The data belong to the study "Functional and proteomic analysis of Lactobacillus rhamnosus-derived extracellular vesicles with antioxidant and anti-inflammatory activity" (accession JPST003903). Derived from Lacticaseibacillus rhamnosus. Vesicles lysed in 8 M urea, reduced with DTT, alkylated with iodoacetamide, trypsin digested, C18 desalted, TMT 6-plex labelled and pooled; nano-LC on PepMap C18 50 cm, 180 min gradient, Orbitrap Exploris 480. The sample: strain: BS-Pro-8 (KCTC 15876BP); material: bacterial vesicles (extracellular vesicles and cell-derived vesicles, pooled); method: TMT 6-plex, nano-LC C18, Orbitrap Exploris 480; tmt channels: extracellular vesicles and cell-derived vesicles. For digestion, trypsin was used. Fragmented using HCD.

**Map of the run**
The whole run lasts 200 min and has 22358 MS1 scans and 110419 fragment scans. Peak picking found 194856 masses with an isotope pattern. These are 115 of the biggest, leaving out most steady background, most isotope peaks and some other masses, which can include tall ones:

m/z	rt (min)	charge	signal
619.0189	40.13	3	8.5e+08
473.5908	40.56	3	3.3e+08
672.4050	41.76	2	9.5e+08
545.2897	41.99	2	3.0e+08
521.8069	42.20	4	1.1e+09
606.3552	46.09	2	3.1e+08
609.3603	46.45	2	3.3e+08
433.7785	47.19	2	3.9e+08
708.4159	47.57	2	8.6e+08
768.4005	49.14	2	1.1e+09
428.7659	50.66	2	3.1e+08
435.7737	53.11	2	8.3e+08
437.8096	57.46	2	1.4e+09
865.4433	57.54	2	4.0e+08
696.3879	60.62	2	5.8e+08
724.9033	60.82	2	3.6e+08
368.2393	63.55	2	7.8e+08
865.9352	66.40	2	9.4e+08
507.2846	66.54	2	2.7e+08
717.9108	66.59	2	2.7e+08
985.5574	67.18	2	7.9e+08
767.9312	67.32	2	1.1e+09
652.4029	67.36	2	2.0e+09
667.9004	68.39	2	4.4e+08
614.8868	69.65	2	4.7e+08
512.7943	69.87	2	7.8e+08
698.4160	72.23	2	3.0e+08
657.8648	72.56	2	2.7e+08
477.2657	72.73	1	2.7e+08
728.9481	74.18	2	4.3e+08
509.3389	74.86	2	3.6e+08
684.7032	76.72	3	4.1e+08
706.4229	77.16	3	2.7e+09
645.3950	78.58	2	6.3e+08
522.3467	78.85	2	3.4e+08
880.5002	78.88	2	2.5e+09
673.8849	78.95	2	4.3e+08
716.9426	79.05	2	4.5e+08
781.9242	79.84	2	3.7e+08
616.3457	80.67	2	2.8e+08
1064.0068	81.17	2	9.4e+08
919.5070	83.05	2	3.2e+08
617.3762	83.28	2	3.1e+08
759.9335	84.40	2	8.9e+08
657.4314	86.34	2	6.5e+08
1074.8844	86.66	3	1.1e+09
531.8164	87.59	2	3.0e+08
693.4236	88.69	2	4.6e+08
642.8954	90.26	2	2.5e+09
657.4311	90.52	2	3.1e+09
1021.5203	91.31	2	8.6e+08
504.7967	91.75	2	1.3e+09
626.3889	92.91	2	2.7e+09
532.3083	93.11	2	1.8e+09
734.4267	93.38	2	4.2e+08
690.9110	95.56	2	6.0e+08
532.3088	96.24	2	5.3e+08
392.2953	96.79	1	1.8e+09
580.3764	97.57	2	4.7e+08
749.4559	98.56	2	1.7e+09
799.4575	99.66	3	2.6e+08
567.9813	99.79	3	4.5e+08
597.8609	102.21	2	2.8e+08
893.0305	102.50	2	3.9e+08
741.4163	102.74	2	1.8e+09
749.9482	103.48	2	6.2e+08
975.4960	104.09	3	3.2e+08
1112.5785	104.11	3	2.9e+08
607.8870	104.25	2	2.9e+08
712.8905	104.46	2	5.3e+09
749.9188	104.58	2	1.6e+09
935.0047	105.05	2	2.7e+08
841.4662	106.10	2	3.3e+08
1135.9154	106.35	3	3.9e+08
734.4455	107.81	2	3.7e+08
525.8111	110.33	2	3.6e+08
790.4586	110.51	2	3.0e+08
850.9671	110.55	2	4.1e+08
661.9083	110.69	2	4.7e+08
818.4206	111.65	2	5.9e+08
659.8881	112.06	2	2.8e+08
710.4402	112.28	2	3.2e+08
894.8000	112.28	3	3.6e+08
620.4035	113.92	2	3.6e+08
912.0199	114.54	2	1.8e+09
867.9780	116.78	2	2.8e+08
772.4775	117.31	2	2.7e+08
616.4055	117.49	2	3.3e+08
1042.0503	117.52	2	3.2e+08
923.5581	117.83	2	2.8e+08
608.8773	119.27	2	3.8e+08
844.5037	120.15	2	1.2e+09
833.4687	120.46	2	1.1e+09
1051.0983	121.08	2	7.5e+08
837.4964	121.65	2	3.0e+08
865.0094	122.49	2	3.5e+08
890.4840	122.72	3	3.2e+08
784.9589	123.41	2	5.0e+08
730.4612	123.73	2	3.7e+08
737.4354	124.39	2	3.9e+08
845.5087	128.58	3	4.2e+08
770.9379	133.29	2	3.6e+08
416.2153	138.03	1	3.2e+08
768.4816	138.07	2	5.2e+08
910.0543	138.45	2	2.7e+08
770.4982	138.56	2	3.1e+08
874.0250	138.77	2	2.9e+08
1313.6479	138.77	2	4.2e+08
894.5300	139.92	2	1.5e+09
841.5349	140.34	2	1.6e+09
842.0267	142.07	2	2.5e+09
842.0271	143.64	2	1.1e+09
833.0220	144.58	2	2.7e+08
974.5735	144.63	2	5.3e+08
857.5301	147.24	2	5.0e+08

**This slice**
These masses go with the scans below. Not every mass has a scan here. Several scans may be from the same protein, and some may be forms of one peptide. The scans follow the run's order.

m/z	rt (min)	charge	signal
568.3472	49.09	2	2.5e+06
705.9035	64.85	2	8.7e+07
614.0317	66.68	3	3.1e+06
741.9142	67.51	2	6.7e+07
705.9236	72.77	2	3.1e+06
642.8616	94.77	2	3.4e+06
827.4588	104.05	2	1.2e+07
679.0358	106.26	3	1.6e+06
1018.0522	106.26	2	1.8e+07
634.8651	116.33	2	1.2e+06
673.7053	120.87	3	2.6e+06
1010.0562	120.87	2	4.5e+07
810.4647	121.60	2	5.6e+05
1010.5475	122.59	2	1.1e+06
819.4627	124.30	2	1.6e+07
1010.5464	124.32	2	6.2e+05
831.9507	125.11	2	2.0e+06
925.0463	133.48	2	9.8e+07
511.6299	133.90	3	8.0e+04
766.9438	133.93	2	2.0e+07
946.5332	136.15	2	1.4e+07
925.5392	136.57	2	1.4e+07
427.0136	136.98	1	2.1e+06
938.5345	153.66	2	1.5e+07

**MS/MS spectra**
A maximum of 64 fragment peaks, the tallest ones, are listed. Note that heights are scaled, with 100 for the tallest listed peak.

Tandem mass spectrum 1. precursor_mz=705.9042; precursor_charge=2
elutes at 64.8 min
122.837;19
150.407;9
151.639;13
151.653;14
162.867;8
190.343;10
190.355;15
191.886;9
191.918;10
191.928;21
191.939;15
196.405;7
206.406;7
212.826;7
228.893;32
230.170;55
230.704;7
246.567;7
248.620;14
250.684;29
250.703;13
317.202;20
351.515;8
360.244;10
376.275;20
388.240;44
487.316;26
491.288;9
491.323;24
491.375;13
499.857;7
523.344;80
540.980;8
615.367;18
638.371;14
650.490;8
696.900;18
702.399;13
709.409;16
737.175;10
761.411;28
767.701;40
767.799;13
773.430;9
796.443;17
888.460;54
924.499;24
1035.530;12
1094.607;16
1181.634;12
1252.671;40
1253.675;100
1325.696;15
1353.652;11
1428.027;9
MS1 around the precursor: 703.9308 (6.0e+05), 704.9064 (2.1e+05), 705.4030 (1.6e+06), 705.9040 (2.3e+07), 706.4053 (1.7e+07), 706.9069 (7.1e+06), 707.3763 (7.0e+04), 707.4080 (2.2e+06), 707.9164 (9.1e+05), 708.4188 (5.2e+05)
Explained peaks:
376.275	y1 +K[TMT6plex]
523.344	y2 +F
638.371	y3 +D
709.409	y4 +A
796.443	y5 +S
924.499	y6 +Q
1094.607	y8 +AV
317.202	b1 +[TMT6plex]-S
388.240	b2 +A
615.367	b4 +VQ
702.399	b5 +S
773.430	b6 +A
888.460	b7 +D
1035.530	b8 +F
360.244	a2
696.900	prec-H2O²⁺
230.170	cleaved tag
Sequence: [TMT6plex]-SAVQSADFK[TMT6plex] (99%)
Protein: ABC transporter substrate-binding protein (CYJ91_04450, A0A0E3CQZ4)

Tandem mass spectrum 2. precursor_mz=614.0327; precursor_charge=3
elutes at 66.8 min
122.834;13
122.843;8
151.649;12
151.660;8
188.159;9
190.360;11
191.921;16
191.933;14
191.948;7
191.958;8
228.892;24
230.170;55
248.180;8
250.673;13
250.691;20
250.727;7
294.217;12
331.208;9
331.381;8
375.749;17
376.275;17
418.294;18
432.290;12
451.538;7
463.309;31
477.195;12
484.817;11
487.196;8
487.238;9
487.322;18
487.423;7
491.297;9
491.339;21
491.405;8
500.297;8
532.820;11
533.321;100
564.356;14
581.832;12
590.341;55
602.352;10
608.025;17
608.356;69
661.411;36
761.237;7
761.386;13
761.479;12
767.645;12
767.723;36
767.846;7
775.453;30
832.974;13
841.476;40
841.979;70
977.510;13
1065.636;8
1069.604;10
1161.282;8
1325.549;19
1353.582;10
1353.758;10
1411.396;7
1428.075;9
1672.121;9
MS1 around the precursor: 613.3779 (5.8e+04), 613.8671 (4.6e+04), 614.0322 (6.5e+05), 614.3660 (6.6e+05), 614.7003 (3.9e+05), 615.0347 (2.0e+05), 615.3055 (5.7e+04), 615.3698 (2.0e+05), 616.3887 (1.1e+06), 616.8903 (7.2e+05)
Explained peaks:
376.275	y1 +K[TMT6plex]
463.309	y2 +S
564.356	y3 +T
661.411	y4 +P
331.208	y4²⁺
775.453	y5 +N
977.510	y7 +SD
294.217	b1²⁺ +[TMT6plex]-K[TMT6plex]
375.749	b2²⁺ +Y
432.290	b3²⁺ +L
1065.636	b5 +SD
533.321	b5²⁺
590.341	b6²⁺ +N
581.832	b6-NH3²⁺
608.025	prec-H2O³⁺
608.356	prec-NH3³⁺
230.170	cleaved tag
Sequence: [TMT6plex]-K[TMT6plex]YLSDNPTSK[TMT6plex] (99%)
Protein: ABC transporter substrate-binding protein (CYJ91_04450, A0A0E3CQZ4)

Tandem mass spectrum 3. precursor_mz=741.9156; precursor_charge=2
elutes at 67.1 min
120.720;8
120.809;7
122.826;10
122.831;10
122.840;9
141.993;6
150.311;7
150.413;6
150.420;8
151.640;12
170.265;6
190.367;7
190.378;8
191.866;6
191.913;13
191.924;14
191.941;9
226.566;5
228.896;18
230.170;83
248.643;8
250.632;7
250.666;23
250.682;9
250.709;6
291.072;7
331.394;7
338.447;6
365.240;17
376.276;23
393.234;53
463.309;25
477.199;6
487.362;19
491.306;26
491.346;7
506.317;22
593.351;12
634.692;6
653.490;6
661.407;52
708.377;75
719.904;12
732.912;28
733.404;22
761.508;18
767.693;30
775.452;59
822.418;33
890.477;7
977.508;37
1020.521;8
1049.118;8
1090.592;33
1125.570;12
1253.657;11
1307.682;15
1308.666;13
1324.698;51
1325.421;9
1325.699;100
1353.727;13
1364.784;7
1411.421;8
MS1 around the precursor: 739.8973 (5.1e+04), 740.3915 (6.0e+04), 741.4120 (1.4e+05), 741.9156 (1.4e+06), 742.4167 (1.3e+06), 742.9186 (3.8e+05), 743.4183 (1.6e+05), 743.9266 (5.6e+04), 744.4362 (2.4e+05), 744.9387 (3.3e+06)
Relative to scan 2, the neutral mass is about 357.26 Da lighter. Shared peaks include scan 2's y1, y2, y4, y5 and y7. Shifted by that mass: that scan's b5 to 708.377 (b4 here).
Explained peaks:
376.276	y1 +K[TMT6plex]
463.309	y2 +S
661.407	y4 +PT
775.452	y5 +N
890.477	y6 +D
977.508	y7 +S
1090.592	y8 +L
393.234	b1 +[TMT6plex]-Y
506.317	b2 +L
593.351	b3 +S
708.377	b4 +D
822.418	b5 +N
1020.521	b7 +PT
365.240	a1
732.912	prec-H2O²⁺
733.404	prec-NH3²⁺
230.170	cleaved tag
Sequence: [TMT6plex]-YLSDNPTSK[TMT6plex] (99%)
Protein: ABC transporter substrate-binding protein (CYJ91_04450, A0A0E3CQZ4)

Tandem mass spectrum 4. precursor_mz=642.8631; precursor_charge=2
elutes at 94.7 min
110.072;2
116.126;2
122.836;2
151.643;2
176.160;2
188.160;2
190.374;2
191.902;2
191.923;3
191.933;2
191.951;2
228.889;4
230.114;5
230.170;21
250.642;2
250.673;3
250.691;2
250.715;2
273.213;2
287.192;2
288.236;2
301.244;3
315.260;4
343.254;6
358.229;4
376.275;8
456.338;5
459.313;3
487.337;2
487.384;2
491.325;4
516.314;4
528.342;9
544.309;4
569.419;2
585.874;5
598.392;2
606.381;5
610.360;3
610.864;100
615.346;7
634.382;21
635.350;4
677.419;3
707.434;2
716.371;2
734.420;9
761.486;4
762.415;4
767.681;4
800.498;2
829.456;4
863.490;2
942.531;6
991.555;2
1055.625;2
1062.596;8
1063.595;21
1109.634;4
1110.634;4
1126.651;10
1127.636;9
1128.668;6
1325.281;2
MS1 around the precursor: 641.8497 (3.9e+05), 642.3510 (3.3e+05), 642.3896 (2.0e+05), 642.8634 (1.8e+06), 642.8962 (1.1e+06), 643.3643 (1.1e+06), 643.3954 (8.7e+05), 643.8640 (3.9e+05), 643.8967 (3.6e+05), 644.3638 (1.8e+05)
Explained peaks:
376.275	y1 +K[TMT6plex]
287.192	b1 +[TMT6plex]-G
358.229	b2 +A
544.309	b3 +W
615.346	b4 +A
762.415	b5 +F
459.313	y2-CH4SO
606.381	y3-CH4SO
677.419	y4-CH4SO
516.314	a3
734.420	a5
610.864	prec-CH4SO²⁺
230.170	cleaved tag
Sequence: [TMT6plex]-GAWAFM[Oxidation]K[TMT6plex] (90%)
Protein: ABC transporter substrate-binding protein (CYJ91_04450, A0A0E3CQZ4)

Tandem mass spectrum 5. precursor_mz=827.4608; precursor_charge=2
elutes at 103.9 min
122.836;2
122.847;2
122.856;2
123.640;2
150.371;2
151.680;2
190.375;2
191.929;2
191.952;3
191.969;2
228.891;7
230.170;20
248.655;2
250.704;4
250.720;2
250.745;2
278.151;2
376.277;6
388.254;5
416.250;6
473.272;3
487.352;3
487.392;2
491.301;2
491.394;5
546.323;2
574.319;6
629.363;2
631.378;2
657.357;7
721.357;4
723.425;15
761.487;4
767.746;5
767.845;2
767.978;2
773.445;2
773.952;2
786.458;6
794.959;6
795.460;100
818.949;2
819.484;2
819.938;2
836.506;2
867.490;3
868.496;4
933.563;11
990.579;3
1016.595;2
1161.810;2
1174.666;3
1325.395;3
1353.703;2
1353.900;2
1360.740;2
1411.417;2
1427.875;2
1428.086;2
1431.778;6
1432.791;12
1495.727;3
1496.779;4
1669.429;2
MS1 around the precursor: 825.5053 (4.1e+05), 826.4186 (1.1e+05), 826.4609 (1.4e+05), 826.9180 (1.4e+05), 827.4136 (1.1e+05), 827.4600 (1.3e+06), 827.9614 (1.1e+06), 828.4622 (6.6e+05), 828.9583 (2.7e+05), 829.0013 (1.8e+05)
Explained peaks:
376.277	y1 +K[TMT6plex]
723.425	y4 +PSY
836.506	y5 +L
933.563	y6 +P
416.250	b1 +[TMT6plex]-W
473.272	b2 +G
574.319	b3 +T
721.357	b4 +M[Oxidation]
819.484	y5-NH3
1016.595	y7-CH4SO
1174.666	y9-CH4SO
657.357	b4-CH4SO
867.490	b6-CH4SO
388.254	a1
546.323	a3
795.460	prec-CH4SO²⁺
818.949	prec-NH3²⁺
230.170	cleaved tag
868.496	b6-CH4SO M+1
Sequence: [TMT6plex]-WGTM[Oxidation]PLPSYK[TMT6plex] (99%)
Protein: ABC transporter substrate-binding protein (CYJ91_04450, A0A0E3CQZ4)

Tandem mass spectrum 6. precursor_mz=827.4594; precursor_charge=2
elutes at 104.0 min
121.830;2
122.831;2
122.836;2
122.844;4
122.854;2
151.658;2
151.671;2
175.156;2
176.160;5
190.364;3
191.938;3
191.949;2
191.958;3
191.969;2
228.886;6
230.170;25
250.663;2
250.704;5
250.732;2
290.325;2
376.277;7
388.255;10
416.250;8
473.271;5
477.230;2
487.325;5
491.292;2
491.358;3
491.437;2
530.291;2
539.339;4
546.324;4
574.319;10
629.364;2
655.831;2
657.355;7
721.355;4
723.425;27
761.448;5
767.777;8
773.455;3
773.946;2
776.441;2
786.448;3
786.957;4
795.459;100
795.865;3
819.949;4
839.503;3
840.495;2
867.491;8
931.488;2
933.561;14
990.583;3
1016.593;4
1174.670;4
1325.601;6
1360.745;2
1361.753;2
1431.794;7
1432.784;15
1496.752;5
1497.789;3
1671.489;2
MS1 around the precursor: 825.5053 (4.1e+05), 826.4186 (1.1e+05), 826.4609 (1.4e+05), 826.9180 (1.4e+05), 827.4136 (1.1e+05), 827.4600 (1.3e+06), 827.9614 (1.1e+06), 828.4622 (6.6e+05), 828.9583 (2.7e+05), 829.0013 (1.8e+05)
Same precursor as scan 5 and at about the same time. Recurring here: scan 5's b1, b2, b3, b4, y1, y4 and y6.
Explained peaks:
376.277	y1 +K[TMT6plex]
539.339	y2 +Y
723.425	y4 +PS
933.561	y6 +PL
416.250	b1 +[TMT6plex]-W
473.271	b2 +G
574.319	b3 +T
721.355	b4 +M[Oxidation]
931.488	b6 +PL
1016.593	y7-CH4SO
1174.670	y9-CH4SO
657.355	b4-CH4SO
867.491	b6-CH4SO
388.255	a1
546.324	a3
795.459	prec-CH4SO²⁺
230.170	cleaved tag
Sequence: [TMT6plex]-WGTM[Oxidation]PLPSYK[TMT6plex] (99%)
Protein: ABC transporter substrate-binding protein (CYJ91_04450, A0A0E3CQZ4)

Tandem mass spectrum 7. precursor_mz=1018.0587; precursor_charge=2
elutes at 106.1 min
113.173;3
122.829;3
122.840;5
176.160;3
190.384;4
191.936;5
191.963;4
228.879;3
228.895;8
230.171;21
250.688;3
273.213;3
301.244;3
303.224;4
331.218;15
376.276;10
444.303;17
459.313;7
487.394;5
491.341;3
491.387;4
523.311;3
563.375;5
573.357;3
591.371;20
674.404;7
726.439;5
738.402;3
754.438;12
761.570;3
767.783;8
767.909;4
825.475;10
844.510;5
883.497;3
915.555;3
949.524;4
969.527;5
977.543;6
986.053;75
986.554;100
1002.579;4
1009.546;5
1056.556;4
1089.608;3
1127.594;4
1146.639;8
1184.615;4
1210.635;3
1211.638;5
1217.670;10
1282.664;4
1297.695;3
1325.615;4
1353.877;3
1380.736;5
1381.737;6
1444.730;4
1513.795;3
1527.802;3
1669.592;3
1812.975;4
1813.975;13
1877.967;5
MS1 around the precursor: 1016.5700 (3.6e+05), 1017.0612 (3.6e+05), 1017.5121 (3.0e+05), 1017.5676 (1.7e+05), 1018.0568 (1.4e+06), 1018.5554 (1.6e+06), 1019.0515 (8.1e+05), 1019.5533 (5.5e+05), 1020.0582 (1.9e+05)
Explained peaks:
376.276	y1 +K[TMT6plex]
523.311	y2 +M[Oxidation]
738.402	y4 +TN
1210.635	y10
1444.730	y12 +YA
331.218	b1 +[TMT6plex]-T
444.303	b2 +L
591.371	b3 +F
754.438	b4 +Y
825.475	b5 +A
969.527	b7 +GS
1056.556	b8 +S
1127.594	b9 +A
1184.615	b10 +G
1297.695	b11 +I
459.313	y2-CH4SO
674.404	y4-CH4SO
844.510	y6-CH4SO
1002.579	y8-CH4SO
1089.608	y9-CH4SO
1146.639	y10-CH4SO
1217.670	y11-CH4SO
1527.802	y13-CH4SO
573.357	b3-H2O
1380.736	b12-H2O
303.224	a1
563.375	a3
726.439	a4
986.053	prec-CH4SO²⁺
1009.546	prec-NH3²⁺
230.171	cleaved tag
986.554	prec-CH4SO²⁺ M+1
1211.638	y10 M+1
1381.737	b12-H2O M+1
Sequence: [TMT6plex]-TLFYAGSSAGITNM[Oxidation]K[TMT6plex] (90%)
Protein: ABC transporter substrate-binding protein (CYJ91_04450, A0A0E3CQZ4)

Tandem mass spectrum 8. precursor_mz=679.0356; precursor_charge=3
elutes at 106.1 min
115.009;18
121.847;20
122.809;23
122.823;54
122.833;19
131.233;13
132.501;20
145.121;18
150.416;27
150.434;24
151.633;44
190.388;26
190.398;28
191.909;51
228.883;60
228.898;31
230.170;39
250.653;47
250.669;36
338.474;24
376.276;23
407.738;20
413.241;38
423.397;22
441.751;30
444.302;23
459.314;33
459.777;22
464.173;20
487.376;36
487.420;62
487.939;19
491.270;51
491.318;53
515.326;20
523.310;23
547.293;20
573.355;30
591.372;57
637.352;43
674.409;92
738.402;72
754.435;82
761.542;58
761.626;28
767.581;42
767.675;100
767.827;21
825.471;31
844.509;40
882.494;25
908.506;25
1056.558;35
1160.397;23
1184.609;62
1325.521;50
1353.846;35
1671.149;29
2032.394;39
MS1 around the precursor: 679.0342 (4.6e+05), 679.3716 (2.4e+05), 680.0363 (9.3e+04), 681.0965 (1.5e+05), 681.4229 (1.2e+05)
Same neutral mass as scan 7, in a different charge state and at about the same time. Shared peaks include that scan's b3, b4, b5, b8, b10, y1, y2 and y4.
Explained peaks:
376.276	y1 +K[TMT6plex]
523.310	y2 +M[Oxidation]
637.352	y3 +N
738.402	y4 +T
908.506	y6 +GI
444.302	b2 +[TMT6plex]-TL
591.372	b3 +F
754.435	b4 +Y
825.471	b5 +A
882.494	b6 +G
1056.558	b8 +SS
1184.609	b10 +AG
459.314	y2-CH4SO
674.409	y4-CH4SO
844.509	y6-CH4SO
573.355	b3-H2O
230.170	cleaved tag
Sequence: [TMT6plex]-TLFYAGSSAGITNM[Oxidation]K[TMT6plex] (99%)
Protein: ABC transporter substrate-binding protein (CYJ91_04450, A0A0E3CQZ4)

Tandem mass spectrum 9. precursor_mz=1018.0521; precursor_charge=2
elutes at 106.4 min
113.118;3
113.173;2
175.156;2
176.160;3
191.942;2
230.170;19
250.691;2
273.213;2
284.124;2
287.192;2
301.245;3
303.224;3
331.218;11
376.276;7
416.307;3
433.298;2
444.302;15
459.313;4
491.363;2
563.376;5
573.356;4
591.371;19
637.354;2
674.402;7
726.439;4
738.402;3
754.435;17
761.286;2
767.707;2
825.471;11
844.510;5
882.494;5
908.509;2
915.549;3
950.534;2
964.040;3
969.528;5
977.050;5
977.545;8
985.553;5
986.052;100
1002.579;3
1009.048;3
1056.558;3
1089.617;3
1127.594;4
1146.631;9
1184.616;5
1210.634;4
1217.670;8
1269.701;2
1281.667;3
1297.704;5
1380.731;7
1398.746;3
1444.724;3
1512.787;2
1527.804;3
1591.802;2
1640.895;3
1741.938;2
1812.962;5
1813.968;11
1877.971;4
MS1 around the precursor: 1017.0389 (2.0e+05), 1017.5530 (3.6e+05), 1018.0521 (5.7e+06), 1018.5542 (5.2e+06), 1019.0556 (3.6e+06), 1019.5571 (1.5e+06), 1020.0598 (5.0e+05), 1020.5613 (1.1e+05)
The same neutral mass as scan 8, in a different charge state and at about the same time. Recurring here: scan 8's b5, b6, b8, b10, y1, y3, y4 and y6.
Explained peaks:
376.276	y1 +K[TMT6plex]
637.354	y3 +NM[Oxidation]
738.402	y4 +T
908.509	y6 +GI
1210.634	y10
1281.667	y11 +A
1444.724	y12 +Y
1591.802	y13 +F
331.218	b1 +[TMT6plex]-T
444.302	b2 +L
591.371	b3 +F
754.435	b4 +Y
825.471	b5 +A
882.494	b6 +G
969.528	b7 +S
1056.558	b8 +S
1127.594	b9 +A
1184.616	b10 +G
1297.704	b11 +I
1398.746	b12 +T
1512.787	b13 +N
459.313	y2-CH4SO
674.402	y4-CH4SO
844.510	y6-CH4SO
915.549	y7-CH4SO
1002.579	y8-CH4SO
1089.617	y9-CH4SO
1146.631	y10-CH4SO
1217.670	y11-CH4SO
1527.804	y13-CH4SO
1640.895	y14-CH4SO
573.356	b3-H2O
1380.731	b12-H2O
303.224	a1
416.307	a2
563.376	a3
726.439	a4
1269.701	a11
986.052	prec-CH4SO²⁺
1009.048	prec-H2O²⁺
230.170	cleaved tag
Sequence: [TMT6plex]-TLFYAGSSAGITNM[Oxidation]K[TMT6plex] (99%)
Protein: ABC transporter substrate-binding protein (CYJ91_04450, A0A0E3CQZ4)

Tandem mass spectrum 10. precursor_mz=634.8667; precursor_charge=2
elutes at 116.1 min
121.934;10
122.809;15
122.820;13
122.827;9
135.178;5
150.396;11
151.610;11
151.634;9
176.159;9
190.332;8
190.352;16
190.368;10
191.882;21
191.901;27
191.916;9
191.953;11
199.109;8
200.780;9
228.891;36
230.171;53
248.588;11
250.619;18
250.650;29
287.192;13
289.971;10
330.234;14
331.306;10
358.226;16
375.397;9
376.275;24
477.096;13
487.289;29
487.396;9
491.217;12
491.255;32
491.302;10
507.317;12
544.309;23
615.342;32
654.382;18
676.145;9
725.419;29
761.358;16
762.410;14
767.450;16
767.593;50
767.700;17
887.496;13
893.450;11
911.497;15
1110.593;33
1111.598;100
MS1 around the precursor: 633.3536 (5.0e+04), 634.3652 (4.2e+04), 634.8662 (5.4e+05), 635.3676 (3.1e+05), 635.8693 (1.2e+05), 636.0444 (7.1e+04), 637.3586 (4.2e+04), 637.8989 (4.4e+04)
Relative to scan 4, this peptide measures about 15.99 Da lighter. The peaks in common include scan 4's b1, b2, b3, b4, b5 and y1.
Explained peaks:
376.275	y1 +K[TMT6plex]
507.317	y2 +M
654.382	y3 +F
725.419	y4 +A
911.497	y5 +W
287.192	b1 +[TMT6plex]-G
358.226	b2 +A
544.309	b3 +W
615.342	b4 +A
762.410	b5 +F
893.450	b6 +M
330.234	a2
230.171	cleaved tag
Sequence: [TMT6plex]-GAWAFMK[TMT6plex] (99%)
Protein: ABC transporter substrate-binding protein (CYJ91_04450, A0A0E3CQZ4)

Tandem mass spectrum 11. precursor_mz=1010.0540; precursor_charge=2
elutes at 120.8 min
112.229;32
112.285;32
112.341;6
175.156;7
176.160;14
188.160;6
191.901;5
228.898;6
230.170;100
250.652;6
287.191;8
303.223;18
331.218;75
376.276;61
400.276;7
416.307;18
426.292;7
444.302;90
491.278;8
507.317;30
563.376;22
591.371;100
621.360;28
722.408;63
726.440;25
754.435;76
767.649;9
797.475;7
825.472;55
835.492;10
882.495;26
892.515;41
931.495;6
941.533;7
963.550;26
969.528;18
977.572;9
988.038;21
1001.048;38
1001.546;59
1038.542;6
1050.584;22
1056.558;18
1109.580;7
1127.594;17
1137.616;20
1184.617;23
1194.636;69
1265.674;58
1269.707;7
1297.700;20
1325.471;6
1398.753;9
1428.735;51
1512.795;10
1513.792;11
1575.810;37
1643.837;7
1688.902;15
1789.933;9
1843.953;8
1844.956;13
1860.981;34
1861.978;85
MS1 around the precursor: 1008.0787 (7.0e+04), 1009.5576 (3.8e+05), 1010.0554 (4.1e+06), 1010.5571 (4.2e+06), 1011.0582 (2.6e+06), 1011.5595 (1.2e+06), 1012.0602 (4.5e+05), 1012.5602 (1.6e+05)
Relative to scan 8, the neutral mass is about 15.99 Da lighter. The peaks in common include scan 8's b2, b3, b4, b5, b6, b8, b10 and y1. Shifted by that mass: that scan's y2 to 507.317, y3 to 621.360, y4 to 722.408, y6 to 892.515.
Explained peaks:
376.276	y1 +K[TMT6plex]
507.317	y2 +M
621.360	y3 +N
722.408	y4 +T
835.492	y5 +I
892.515	y6 +G
963.550	y7 +A
1050.584	y8 +S
1137.616	y9 +S
1194.636	y10 +G
1265.674	y11 +A
1428.735	y12 +Y
1575.810	y13 +F
1688.902	y14 +L
331.218	b1 +[TMT6plex]-T
444.302	b2 +L
591.371	b3 +F
754.435	b4 +Y
825.472	b5 +A
882.495	b6 +G
969.528	b7 +S
1056.558	b8 +S
1127.594	b9 +A
1184.617	b10 +G
1297.700	b11 +I
1398.753	b12 +T
1512.795	b13 +N
1643.837	b14 +M
426.292	b2-H2O
1038.542	b8-H2O
1109.580	b9-H2O
303.223	a1
416.307	a2
563.376	a3
726.440	a4
797.475	a5
941.533	a7
1269.707	a11
1001.048	prec-H2O²⁺
1001.546	prec-NH3²⁺
230.170	cleaved tag
1513.792	b13 M+1
Sequence: [TMT6plex]-TLFYAGSSAGITNMK[TMT6plex] (99%)
Protein: ABC transporter substrate-binding protein (CYJ91_04450, A0A0E3CQZ4)

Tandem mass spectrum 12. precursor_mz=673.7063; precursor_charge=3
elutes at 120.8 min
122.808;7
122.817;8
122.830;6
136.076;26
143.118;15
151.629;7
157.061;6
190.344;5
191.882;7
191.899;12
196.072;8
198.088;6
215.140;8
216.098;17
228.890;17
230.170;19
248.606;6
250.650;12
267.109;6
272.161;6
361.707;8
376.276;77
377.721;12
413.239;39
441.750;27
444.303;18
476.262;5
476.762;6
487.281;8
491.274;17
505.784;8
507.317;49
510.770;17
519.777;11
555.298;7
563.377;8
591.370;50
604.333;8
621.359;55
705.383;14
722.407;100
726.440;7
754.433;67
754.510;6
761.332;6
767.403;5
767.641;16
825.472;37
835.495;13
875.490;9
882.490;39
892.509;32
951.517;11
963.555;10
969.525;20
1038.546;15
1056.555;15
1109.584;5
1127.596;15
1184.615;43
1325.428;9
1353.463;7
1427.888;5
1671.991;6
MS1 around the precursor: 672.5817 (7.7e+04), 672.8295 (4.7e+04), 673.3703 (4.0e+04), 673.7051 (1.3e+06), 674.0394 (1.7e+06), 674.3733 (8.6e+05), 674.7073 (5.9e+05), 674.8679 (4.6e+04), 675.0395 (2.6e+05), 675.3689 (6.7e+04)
The same neutral mass as scan 11, in a different charge state and at about the same time. Shared peaks include that scan's b10, y1, y2, y3, y4, y5, y6 and y7.
Explained peaks:
376.276	y1 +K[TMT6plex]
507.317	y2 +M
621.359	y3 +N
722.407	y4 +T
361.707	y4²⁺
835.495	y5 +I
892.509	y6 +G
963.555	y7 +A
444.303	b2 +[TMT6plex]-TL
591.370	b3 +F
754.433	b4 +Y
825.472	b5 +A
882.490	b6 +G
969.525	b7 +S
1056.555	b8 +S
1127.596	b9 +A
1184.615	b10 +G
604.333	y3-NH3
705.383	y4-NH3
875.490	y6-NH3
951.517	b7-H2O
1038.546	b8-H2O
1109.584	b9-H2O
563.377	a3
726.440	a4
198.088	int(TN-H2O)
215.140	int(IT)
216.098	int(TN)
272.161	int(GIT)
136.076	imm. Y
230.170	cleaved tag
Sequence: [TMT6plex]-TLFYAGSSAGITNMK[TMT6plex] (99%)
Protein: ABC transporter substrate-binding protein (CYJ91_04450, A0A0E3CQZ4)

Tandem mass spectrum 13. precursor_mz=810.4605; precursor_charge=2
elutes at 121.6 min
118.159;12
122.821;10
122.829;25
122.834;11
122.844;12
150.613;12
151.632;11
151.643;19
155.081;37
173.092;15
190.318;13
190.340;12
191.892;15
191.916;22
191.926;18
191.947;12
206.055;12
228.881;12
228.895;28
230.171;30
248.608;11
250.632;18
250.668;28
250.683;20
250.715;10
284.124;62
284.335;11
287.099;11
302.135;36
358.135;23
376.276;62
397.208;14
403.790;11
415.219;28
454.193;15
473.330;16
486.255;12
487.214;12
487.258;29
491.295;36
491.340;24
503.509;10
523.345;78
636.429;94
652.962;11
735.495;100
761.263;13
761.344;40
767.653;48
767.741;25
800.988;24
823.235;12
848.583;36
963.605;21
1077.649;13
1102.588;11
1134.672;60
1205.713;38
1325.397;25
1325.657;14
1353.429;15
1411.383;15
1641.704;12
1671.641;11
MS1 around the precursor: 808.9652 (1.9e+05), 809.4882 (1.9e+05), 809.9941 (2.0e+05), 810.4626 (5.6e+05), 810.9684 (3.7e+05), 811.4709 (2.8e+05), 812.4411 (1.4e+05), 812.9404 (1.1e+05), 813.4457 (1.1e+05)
Explained peaks:
376.276	y1 +K[TMT6plex]
523.345	y2 +F
636.429	y3 +L
735.495	y4 +V
848.583	y5 +I
963.605	y6 +D
1077.649	y7 +N
1134.672	y8 +G
1205.713	y9 +A
173.092	b2 +AT
302.135	b3 +E
415.219	b4 +L
486.255	b5 +A
155.081	b2-H2O
284.124	b3-H2O
397.208	b4-H2O
287.099	int(GND)
358.135	int(AGND)
230.171	cleaved tag
Sequence: ATELAGNDIVLFK[TMT6plex] (99%)
Protein: ABC transporter substrate-binding protein (CYJ91_04450, A0A0E3CQZ4)

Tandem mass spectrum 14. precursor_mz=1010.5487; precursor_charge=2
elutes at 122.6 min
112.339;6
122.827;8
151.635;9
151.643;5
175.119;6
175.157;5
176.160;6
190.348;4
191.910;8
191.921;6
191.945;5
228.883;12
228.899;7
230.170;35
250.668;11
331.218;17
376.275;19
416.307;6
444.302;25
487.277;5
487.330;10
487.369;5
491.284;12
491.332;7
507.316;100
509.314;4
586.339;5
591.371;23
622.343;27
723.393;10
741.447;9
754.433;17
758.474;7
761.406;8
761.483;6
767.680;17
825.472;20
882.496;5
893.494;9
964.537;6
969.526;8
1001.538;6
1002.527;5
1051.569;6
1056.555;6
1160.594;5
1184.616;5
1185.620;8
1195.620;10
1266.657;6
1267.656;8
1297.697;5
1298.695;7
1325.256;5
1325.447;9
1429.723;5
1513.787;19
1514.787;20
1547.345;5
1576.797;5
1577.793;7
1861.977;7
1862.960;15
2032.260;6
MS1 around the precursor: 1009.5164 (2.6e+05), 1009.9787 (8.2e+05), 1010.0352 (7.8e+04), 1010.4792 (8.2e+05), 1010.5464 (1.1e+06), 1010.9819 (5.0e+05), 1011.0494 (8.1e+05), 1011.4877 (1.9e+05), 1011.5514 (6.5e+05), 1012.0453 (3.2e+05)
Against scan 12, this peptide measures about 0.99 Da heavier. Shared peaks include that scan's b4, b5, b6, b7, b8, b10, y1 and y2. Shifted by that mass: that scan's y3 to 622.343, y4 to 723.393, y6 to 893.494, y7 to 964.537.
Explained peaks:
376.275	y1 +K[TMT6plex]
507.316	y2 +M
622.343	y3 +N[Deamidated]
723.393	y4 +T
893.494	y6 +GI
964.537	y7 +A
1051.569	y8 +S
1195.620	y10 +GS
1266.657	y11 +A
1429.723	y12 +Y
1576.797	y13 +F
331.218	b1 +[TMT6plex]-T
444.302	b2 +L
591.371	b3 +F
754.433	b4 +Y
825.472	b5 +A
882.496	b6 +G
969.526	b7 +S
1056.555	b8 +S
1184.616	b10 +AG
1297.697	b11 +I
1513.787	b13 +TN[Deamidated]
416.307	a2
1001.538	prec-H2O²⁺
230.170	cleaved tag
1267.656	y11 M+1
1298.695	b11 M+1
1514.787	b13 M+1
1577.793	y13 M+1
Sequence: [TMT6plex]-TLFYAGSSAGITN[Deamidated]MK[TMT6plex] (99%)
Protein: ABC transporter substrate-binding protein (CYJ91_04450, A0A0E3CQZ4)

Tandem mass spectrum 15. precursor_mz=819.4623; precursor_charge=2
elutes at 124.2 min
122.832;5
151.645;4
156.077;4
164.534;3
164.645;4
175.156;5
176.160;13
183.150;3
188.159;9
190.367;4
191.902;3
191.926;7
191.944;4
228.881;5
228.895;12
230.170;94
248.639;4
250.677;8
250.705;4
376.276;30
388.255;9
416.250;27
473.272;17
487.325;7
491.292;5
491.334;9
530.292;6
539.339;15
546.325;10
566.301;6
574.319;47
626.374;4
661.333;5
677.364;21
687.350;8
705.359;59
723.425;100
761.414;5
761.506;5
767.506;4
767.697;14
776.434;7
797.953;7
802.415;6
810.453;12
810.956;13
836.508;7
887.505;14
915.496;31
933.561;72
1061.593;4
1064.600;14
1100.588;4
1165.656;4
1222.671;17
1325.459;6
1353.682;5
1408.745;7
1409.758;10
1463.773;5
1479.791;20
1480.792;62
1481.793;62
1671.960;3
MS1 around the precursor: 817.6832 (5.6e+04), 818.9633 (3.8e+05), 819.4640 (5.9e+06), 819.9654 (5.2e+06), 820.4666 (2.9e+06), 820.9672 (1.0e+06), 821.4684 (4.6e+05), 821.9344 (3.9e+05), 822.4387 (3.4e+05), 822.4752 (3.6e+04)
Against scan 6, this peptide measures about 15.99 Da lighter. The peaks in common include that scan's b1, b2, b3, y1, y2, y4 and y6. Shifted by that mass: that scan's b4 to 705.359, b6 to 915.496.
Explained peaks:
376.276	y1 +K[TMT6plex]
539.339	y2 +Y
626.374	y3 +S
723.425	y4 +P
836.508	y5 +L
933.561	y6 +P
1064.600	y7 +M
1165.656	y8 +T
1222.671	y9 +G
416.250	b1 +[TMT6plex]-W
473.272	b2 +G
574.319	b3 +T
705.359	b4 +M
802.415	b5 +P
915.496	b6 +L
687.350	b4-H2O
388.255	a1
546.325	a3
677.364	a4
887.505	a6
810.453	prec-H2O²⁺
230.170	cleaved tag
810.956	prec-H2O²⁺ M+1
Sequence: [TMT6plex]-WGTMPLPSYK[TMT6plex] (99%)
Protein: ABC transporter substrate-binding protein (CYJ91_04450, A0A0E3CQZ4)

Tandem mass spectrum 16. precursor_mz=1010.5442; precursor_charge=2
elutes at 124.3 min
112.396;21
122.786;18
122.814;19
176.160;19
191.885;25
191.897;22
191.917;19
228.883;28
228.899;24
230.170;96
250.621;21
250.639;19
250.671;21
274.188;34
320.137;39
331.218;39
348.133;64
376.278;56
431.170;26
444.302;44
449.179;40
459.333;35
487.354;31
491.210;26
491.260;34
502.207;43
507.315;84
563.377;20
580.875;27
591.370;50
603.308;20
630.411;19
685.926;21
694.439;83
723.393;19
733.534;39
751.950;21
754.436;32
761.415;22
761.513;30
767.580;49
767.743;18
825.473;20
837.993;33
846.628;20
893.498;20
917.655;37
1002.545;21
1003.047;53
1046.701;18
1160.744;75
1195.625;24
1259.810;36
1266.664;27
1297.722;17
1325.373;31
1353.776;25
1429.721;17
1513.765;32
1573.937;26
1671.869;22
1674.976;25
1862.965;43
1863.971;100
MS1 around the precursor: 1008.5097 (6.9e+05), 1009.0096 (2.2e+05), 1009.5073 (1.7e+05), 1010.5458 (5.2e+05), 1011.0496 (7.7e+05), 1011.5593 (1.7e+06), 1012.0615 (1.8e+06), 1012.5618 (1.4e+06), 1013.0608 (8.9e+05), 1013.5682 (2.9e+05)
The same precursor as scan 14, but 2 min later. The peaks in common include that scan's b13, y1, y2, y4, y6, y10, y11 and y12.
Explained peaks:
376.278	y1 +K[TMT6plex]
507.315	y2 +M
723.393	y4 +TN[Deamidated]
893.498	y6 +GI
1195.625	y10
1266.664	y11 +A
1429.721	y12 +Y
331.218	b1 +[TMT6plex]-T
444.302	b2 +L
591.370	b3 +F
754.436	b4 +Y
825.473	b5 +A
1513.765	b13
1671.869	y14-H2O
563.377	a3
230.170	cleaved tag
Sequence: [TMT6plex]-TLFYAGSSAGITN[Deamidated]MK[TMT6plex] (98%)
Protein: ABC transporter substrate-binding protein (CYJ91_04450, A0A0E3CQZ4)

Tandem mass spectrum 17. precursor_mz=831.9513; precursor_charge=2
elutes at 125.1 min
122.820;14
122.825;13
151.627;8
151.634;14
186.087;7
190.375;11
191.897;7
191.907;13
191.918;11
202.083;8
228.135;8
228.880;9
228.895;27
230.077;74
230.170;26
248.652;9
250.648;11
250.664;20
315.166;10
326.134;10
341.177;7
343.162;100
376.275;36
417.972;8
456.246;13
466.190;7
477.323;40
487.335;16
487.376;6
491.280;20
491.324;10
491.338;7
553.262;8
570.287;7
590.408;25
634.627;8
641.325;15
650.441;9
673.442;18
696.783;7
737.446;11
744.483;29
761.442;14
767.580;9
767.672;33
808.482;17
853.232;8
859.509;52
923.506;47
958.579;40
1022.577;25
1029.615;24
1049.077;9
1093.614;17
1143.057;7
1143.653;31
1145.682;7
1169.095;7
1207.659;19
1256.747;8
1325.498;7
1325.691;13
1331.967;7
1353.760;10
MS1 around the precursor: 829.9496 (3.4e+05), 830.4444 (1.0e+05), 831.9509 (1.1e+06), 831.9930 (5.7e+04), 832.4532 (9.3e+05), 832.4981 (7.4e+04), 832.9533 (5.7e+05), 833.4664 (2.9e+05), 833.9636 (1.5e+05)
Explained peaks:
376.275	y1 +K[TMT6plex]
477.323	y2 +T
590.408	y3 +L
737.446	y4 +M[Oxidation]
808.482	y5 +A
923.506	y6 +D
1022.577	y7 +V
1093.614	y8 +A
1207.659	y9 +N
230.077	b2 +ND
343.162	b3 +L
456.246	b4 +L
570.287	b5 +N
641.325	b6 +A
673.442	y4-CH4SO
744.483	y5-CH4SO
859.509	y6-CH4SO
958.579	y7-CH4SO
1029.615	y8-CH4SO
1143.653	y9-CH4SO
1256.747	y10-CH4SO
326.134	b3-NH3
553.262	b5-NH3
202.083	a2
315.166	a3
186.087	int(NA)
228.135	int(LN)
230.170	cleaved tag
Sequence: NDLLNAVDAM[Oxidation]LTK[TMT6plex] (99%)
Protein: ABC transporter substrate-binding protein (CYJ91_04450, A0A0E3CQZ4)

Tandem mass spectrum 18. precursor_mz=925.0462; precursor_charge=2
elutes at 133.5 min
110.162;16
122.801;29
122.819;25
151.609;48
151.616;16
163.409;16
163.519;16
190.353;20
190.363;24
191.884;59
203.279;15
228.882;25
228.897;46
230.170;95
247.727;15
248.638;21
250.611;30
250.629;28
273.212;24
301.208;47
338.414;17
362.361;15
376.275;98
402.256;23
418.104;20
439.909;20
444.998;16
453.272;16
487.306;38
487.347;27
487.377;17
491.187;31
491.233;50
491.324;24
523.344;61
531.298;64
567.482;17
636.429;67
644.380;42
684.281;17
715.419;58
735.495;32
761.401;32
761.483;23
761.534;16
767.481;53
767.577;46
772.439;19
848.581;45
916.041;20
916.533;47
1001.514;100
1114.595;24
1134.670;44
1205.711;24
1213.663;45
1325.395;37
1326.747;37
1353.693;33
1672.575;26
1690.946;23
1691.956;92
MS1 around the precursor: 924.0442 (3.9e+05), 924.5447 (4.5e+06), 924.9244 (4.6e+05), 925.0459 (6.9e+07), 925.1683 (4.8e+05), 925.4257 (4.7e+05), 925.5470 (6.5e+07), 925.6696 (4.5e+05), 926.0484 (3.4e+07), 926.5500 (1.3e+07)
Relative to scan 13, this peptide measures about 229.17 Da heavier. Recurring here: scan 13's y1, y2, y3, y4, y5, y8 and y9. Shifted by that mass: that scan's b2 to 402.256, b3 to 531.298, b4 to 644.380, b5 to 715.419.
Explained peaks:
376.275	y1 +K[TMT6plex]
523.344	y2 +F
636.429	y3 +L
735.495	y4 +V
848.581	y5 +I
1134.670	y8 +GND
1205.711	y9 +A
301.208	b1 +[TMT6plex]-A
402.256	b2 +T
531.298	b3 +E
644.380	b4 +L
715.419	b5 +A
772.439	b6 +G
1001.514	b8 +ND
1114.595	b9 +I
1213.663	b10 +V
1326.747	b11 +L
273.212	a1
916.041	prec-H2O²⁺
916.533	prec-NH3²⁺
230.170	cleaved tag
Sequence: [TMT6plex]-ATELAGNDIVLFK[TMT6plex] (99%)
Protein: ABC transporter substrate-binding protein (CYJ91_04450, A0A0E3CQZ4)

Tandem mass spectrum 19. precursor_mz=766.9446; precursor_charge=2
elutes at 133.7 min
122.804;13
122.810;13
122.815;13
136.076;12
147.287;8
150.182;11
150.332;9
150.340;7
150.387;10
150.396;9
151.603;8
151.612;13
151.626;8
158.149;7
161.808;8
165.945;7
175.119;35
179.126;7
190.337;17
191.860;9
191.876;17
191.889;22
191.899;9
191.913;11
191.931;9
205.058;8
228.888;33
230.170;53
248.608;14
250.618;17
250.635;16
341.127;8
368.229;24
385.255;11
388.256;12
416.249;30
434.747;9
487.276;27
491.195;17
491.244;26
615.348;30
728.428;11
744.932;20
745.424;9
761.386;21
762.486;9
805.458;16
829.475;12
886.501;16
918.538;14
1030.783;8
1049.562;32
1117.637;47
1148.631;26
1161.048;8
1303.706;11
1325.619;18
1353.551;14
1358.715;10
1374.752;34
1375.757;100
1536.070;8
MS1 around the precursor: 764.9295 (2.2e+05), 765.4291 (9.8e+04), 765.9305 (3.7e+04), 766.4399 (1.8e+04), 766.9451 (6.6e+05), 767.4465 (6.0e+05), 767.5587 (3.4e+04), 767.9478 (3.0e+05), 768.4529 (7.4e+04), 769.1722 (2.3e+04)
Explained peaks:
175.119	y1 +R
385.255	y3 +PL
805.458	y7
918.538	y8 +L
1117.637	y10 +AQ
416.249	b1 +[TMT6plex]-W
615.348	b3 +AQ
728.428	b4 +L
829.475	b5 +T
886.501	b6 +G
1049.562	b7 +Y
1148.631	b8 +V
368.229	y3-NH3
388.256	a1
136.076	imm. Y
230.170	cleaved tag
Sequence: [TMT6plex]-WAQLTGYVPLR (99%)
Protein: ABC transporter substrate-binding protein (CYJ91_04450, A0A0E3CQZ4)

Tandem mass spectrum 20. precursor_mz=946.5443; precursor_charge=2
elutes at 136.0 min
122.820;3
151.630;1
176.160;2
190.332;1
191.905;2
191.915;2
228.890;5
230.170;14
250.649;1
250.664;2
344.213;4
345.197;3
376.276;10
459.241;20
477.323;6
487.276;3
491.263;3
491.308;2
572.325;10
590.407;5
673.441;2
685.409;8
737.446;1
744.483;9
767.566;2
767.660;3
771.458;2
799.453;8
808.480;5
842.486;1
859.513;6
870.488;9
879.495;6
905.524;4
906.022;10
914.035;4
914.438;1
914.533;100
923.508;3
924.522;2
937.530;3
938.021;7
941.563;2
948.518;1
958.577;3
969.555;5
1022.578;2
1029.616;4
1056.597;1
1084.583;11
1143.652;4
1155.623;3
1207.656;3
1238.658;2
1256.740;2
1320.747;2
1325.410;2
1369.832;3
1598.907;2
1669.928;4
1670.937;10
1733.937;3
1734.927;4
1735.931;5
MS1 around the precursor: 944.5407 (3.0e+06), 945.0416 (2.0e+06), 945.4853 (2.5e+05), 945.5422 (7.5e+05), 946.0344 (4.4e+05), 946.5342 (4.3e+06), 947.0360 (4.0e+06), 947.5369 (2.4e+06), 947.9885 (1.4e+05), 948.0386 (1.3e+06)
Against scan 17, this peptide measures about 229.19 Da heavier. The peaks in common include scan 17's y1, y2, y3, y4, y5, y6, y7 and y9.
Explained peaks:
376.276	y1 +K[TMT6plex]
477.323	y2 +T
590.407	y3 +L
737.446	y4 +M[Oxidation]
808.480	y5 +A
923.508	y6 +D
1022.578	y7 +V
1207.656	y9 +NA
1320.747	y10 +L
344.213	b1 +[TMT6plex]-N
459.241	b2 +D
572.325	b3 +L
685.409	b4 +L
799.453	b5 +N
870.488	b6 +A
969.555	b7 +V
1084.583	b8 +D
1155.623	b9 +A
673.441	y4-CH4SO
744.483	y5-CH4SO
859.513	y6-CH4SO
958.577	y7-CH4SO
1029.616	y8-CH4SO
1143.652	y9-CH4SO
1256.740	y10-CH4SO
1369.832	y11-CH4SO
1238.658	b10-CH4SO
771.458	a5
941.563	a7
914.533	prec-CH4SO²⁺
937.530	prec-H2O²⁺
938.021	prec-NH3²⁺
230.170	cleaved tag
Sequence: [TMT6plex]-NDLLNAVDAM[Oxidation]LTK[TMT6plex] (90%)
Protein: ABC transporter substrate-binding protein (CYJ91_04450, A0A0E3CQZ4)

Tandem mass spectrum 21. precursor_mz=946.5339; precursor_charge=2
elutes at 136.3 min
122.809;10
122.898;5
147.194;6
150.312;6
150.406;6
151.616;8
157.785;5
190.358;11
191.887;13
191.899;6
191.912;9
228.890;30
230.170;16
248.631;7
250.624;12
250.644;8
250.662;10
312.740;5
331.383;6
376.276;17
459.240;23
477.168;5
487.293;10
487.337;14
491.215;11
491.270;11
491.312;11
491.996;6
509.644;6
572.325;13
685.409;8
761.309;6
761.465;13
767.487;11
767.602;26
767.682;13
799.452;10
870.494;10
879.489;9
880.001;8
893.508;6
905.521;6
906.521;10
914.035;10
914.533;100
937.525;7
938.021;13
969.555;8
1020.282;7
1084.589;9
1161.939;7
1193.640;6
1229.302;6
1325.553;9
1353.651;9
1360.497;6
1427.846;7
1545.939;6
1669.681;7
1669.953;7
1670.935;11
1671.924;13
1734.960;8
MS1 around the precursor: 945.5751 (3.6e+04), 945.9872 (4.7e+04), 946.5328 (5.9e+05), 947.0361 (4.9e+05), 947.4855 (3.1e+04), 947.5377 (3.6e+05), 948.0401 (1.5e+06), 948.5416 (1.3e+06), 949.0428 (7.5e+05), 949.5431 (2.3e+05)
The same precursor as scan 20 and at about the same time. Recurring here: scan 20's b2, b3, b4, b5, b6, b7, b8 and y1.
Explained peaks:
376.276	y1 +K[TMT6plex]
459.240	b2 +[TMT6plex]-ND
572.325	b3 +L
685.409	b4 +L
799.452	b5 +N
870.494	b6 +A
969.555	b7 +V
1084.589	b8 +D
914.533	prec-CH4SO²⁺
937.525	prec-H2O²⁺
938.021	prec-NH3²⁺
230.170	cleaved tag
Sequence: [TMT6plex]-NDLLNAVDAM[Oxidation]LTK[TMT6plex] (99%)
Protein: ABC transporter substrate-binding protein (CYJ91_04450, A0A0E3CQZ4)

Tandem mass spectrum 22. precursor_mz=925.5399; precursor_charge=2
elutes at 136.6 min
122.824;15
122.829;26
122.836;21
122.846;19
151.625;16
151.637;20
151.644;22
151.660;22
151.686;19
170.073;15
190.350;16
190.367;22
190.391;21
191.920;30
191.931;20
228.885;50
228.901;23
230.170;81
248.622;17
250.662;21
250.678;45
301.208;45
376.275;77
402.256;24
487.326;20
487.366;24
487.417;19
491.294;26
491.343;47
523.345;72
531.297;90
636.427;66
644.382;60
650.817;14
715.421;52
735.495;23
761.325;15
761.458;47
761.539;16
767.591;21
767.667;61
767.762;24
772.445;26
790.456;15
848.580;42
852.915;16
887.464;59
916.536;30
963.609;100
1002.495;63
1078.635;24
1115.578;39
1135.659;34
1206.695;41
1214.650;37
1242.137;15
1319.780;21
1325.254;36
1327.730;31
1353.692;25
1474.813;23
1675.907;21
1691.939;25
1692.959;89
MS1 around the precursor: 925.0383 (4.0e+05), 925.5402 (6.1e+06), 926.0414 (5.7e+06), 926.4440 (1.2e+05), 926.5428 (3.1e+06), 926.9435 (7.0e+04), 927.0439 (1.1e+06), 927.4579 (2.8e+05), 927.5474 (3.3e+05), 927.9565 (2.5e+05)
Relative to scan 18, this peptide measures about 0.99 Da heavier. The peaks in common include that scan's b4, b5, b6, y1, y2, y3, y4 and y5. Moved by the same mass: scan 18's b8 to 1002.495, b9 to 1115.578, b10 to 1214.650, b11 to 1327.730, y8 to 1135.659.
Explained peaks:
376.275	y1 +K[TMT6plex]
523.345	y2 +F
636.427	y3 +L
735.495	y4 +V
848.580	y5 +I
963.609	y6 +D
1078.635	y7 +N[Deamidated]
1135.659	y8 +G
1206.695	y9 +A
1319.780	y10 +L
301.208	b1 +[TMT6plex]-A
402.256	b2 +T
531.297	b3 +E
644.382	b4 +L
715.421	b5 +A
772.445	b6 +G
887.464	b7 +N[Deamidated]
1002.495	b8 +D
1115.578	b9 +I
1214.650	b10 +V
1327.730	b11 +L
1474.813	b12 +F
916.536	prec-H2O²⁺
230.170	cleaved tag
Sequence: [TMT6plex]-ATELAGN[Deamidated]DIVLFK[TMT6plex] (99%)
Protein: ABC transporter substrate-binding protein (CYJ91_04450, A0A0E3CQZ4)

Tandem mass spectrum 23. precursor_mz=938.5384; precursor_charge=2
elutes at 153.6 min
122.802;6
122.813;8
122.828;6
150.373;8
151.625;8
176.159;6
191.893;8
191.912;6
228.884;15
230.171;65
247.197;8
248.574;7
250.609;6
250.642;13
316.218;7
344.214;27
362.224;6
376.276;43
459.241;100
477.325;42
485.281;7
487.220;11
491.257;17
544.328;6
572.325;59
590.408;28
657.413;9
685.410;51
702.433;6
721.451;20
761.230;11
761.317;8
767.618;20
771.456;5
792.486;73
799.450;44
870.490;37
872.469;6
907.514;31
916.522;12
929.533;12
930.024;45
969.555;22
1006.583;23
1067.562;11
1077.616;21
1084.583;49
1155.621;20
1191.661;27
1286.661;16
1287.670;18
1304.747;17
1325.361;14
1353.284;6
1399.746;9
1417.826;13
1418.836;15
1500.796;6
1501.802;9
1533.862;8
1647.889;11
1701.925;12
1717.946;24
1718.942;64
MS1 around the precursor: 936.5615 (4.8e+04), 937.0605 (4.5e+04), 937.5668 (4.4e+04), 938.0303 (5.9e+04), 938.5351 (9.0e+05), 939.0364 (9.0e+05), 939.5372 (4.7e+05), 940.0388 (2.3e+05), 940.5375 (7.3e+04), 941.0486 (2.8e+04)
Relative to scan 21, this peptide measures about 15.99 Da lighter. Recurring here: that scan's b2, b3, b4, b5, b6, b7, b8 and y1.
Explained peaks:
376.276	y1 +K[TMT6plex]
477.325	y2 +T
590.408	y3 +L
721.451	y4 +M
792.486	y5 +A
907.514	y6 +D
1006.583	y7 +V
1077.616	y8 +A
1191.661	y9 +N
1304.747	y10 +L
1417.826	y11 +L
344.214	b1 +[TMT6plex]-N
459.241	b2 +D
572.325	b3 +L
685.410	b4 +L
799.450	b5 +N
870.490	b6 +A
969.555	b7 +V
1084.583	b8 +D
1155.621	b9 +A
1286.661	b10 +M
1399.746	b11 +L
1500.796	b12 +T
1067.562	b8-NH3
316.218	a1
544.328	a3
657.413	a4
771.456	a5
929.533	prec-H2O²⁺
930.024	prec-NH3²⁺
230.171	cleaved tag
1287.670	b10 M+1
1418.836	y11 M+1
1501.802	b12 M+1
Sequence: [TMT6plex]-NDLLNAVDAMLTK[TMT6plex] (99%)
Protein: ABC transporter substrate-binding protein (CYJ91_04450, A0A0E3CQZ4)

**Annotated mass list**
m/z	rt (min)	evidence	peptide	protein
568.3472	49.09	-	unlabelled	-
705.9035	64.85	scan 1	[TMT6plex]-SAVQSADFK[TMT6plex]	ABC transporter substrate-binding protein (A0A0E3CQZ4)
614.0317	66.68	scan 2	[TMT6plex]-K[TMT6plex]YLSDNPTSK[TMT6plex]	ABC transporter substrate-binding protein (A0A0E3CQZ4)
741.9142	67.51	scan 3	[TMT6plex]-YLSDNPTSK[TMT6plex]	ABC transporter substrate-binding protein (A0A0E3CQZ4)
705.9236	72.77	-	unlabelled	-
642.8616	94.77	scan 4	[TMT6plex]-GAWAFM[Oxidation]K[TMT6plex]	ABC transporter substrate-binding protein (A0A0E3CQZ4)
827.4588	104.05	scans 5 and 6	[TMT6plex]-WGTM[Oxidation]PLPSYK[TMT6plex]	ABC transporter substrate-binding protein (A0A0E3CQZ4)
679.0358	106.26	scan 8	[TMT6plex]-TLFYAGSSAGITNM[Oxidation]K[TMT6plex]	ABC transporter substrate-binding protein (A0A0E3CQZ4)
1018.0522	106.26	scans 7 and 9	[TMT6plex]-TLFYAGSSAGITNM[Oxidation]K[TMT6plex]	ABC transporter substrate-binding protein (A0A0E3CQZ4)
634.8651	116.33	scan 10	[TMT6plex]-GAWAFMK[TMT6plex]	ABC transporter substrate-binding protein (A0A0E3CQZ4)
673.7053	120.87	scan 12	[TMT6plex]-TLFYAGSSAGITNMK[TMT6plex]	ABC transporter substrate-binding protein (A0A0E3CQZ4)
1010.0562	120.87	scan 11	[TMT6plex]-TLFYAGSSAGITNMK[TMT6plex]	ABC transporter substrate-binding protein (A0A0E3CQZ4)
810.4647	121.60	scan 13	ATELAGNDIVLFK[TMT6plex]	ABC transporter substrate-binding protein (A0A0E3CQZ4)
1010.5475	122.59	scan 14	[TMT6plex]-TLFYAGSSAGITN[Deamidated]MK[TMT6plex]	ABC transporter substrate-binding protein (A0A0E3CQZ4)
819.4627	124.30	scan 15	[TMT6plex]-WGTMPLPSYK[TMT6plex]	ABC transporter substrate-binding protein (A0A0E3CQZ4)
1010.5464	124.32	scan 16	[TMT6plex]-TLFYAGSSAGITN[Deamidated]MK[TMT6plex]	ABC transporter substrate-binding protein (A0A0E3CQZ4)
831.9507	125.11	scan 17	NDLLNAVDAM[Oxidation]LTK[TMT6plex]	ABC transporter substrate-binding protein (A0A0E3CQZ4)
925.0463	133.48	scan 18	[TMT6plex]-ATELAGNDIVLFK[TMT6plex]	ABC transporter substrate-binding protein (A0A0E3CQZ4)
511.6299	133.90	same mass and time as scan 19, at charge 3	[TMT6plex]-WAQLTGYVPLR	ABC transporter substrate-binding protein (A0A0E3CQZ4)
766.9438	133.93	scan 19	[TMT6plex]-WAQLTGYVPLR	ABC transporter substrate-binding protein (A0A0E3CQZ4)
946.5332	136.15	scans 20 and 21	[TMT6plex]-NDLLNAVDAM[Oxidation]LTK[TMT6plex]	ABC transporter substrate-binding protein (A0A0E3CQZ4)
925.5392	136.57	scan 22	[TMT6plex]-ATELAGN[Deamidated]DIVLFK[TMT6plex]	ABC transporter substrate-binding protein (A0A0E3CQZ4)
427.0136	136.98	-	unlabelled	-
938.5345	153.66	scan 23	[TMT6plex]-NDLLNAVDAMLTK[TMT6plex]	ABC transporter substrate-binding protein (A0A0E3CQZ4)

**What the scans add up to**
- Scans 1, 2, 3, 4, 5, 6, 7, 8, 9, 10, 11, 12, 13, 14, 15, 16, 17, 18, 19, 20, 21, 22 and 23: 9 peptides of ABC transporter substrate-binding protein (CYJ91_04450, A0A0E3CQZ4). These scans cover residues 275-289, 298-307, 311-323, 332-338, 349-359, 361-379 and 402-414 of its 437 residues.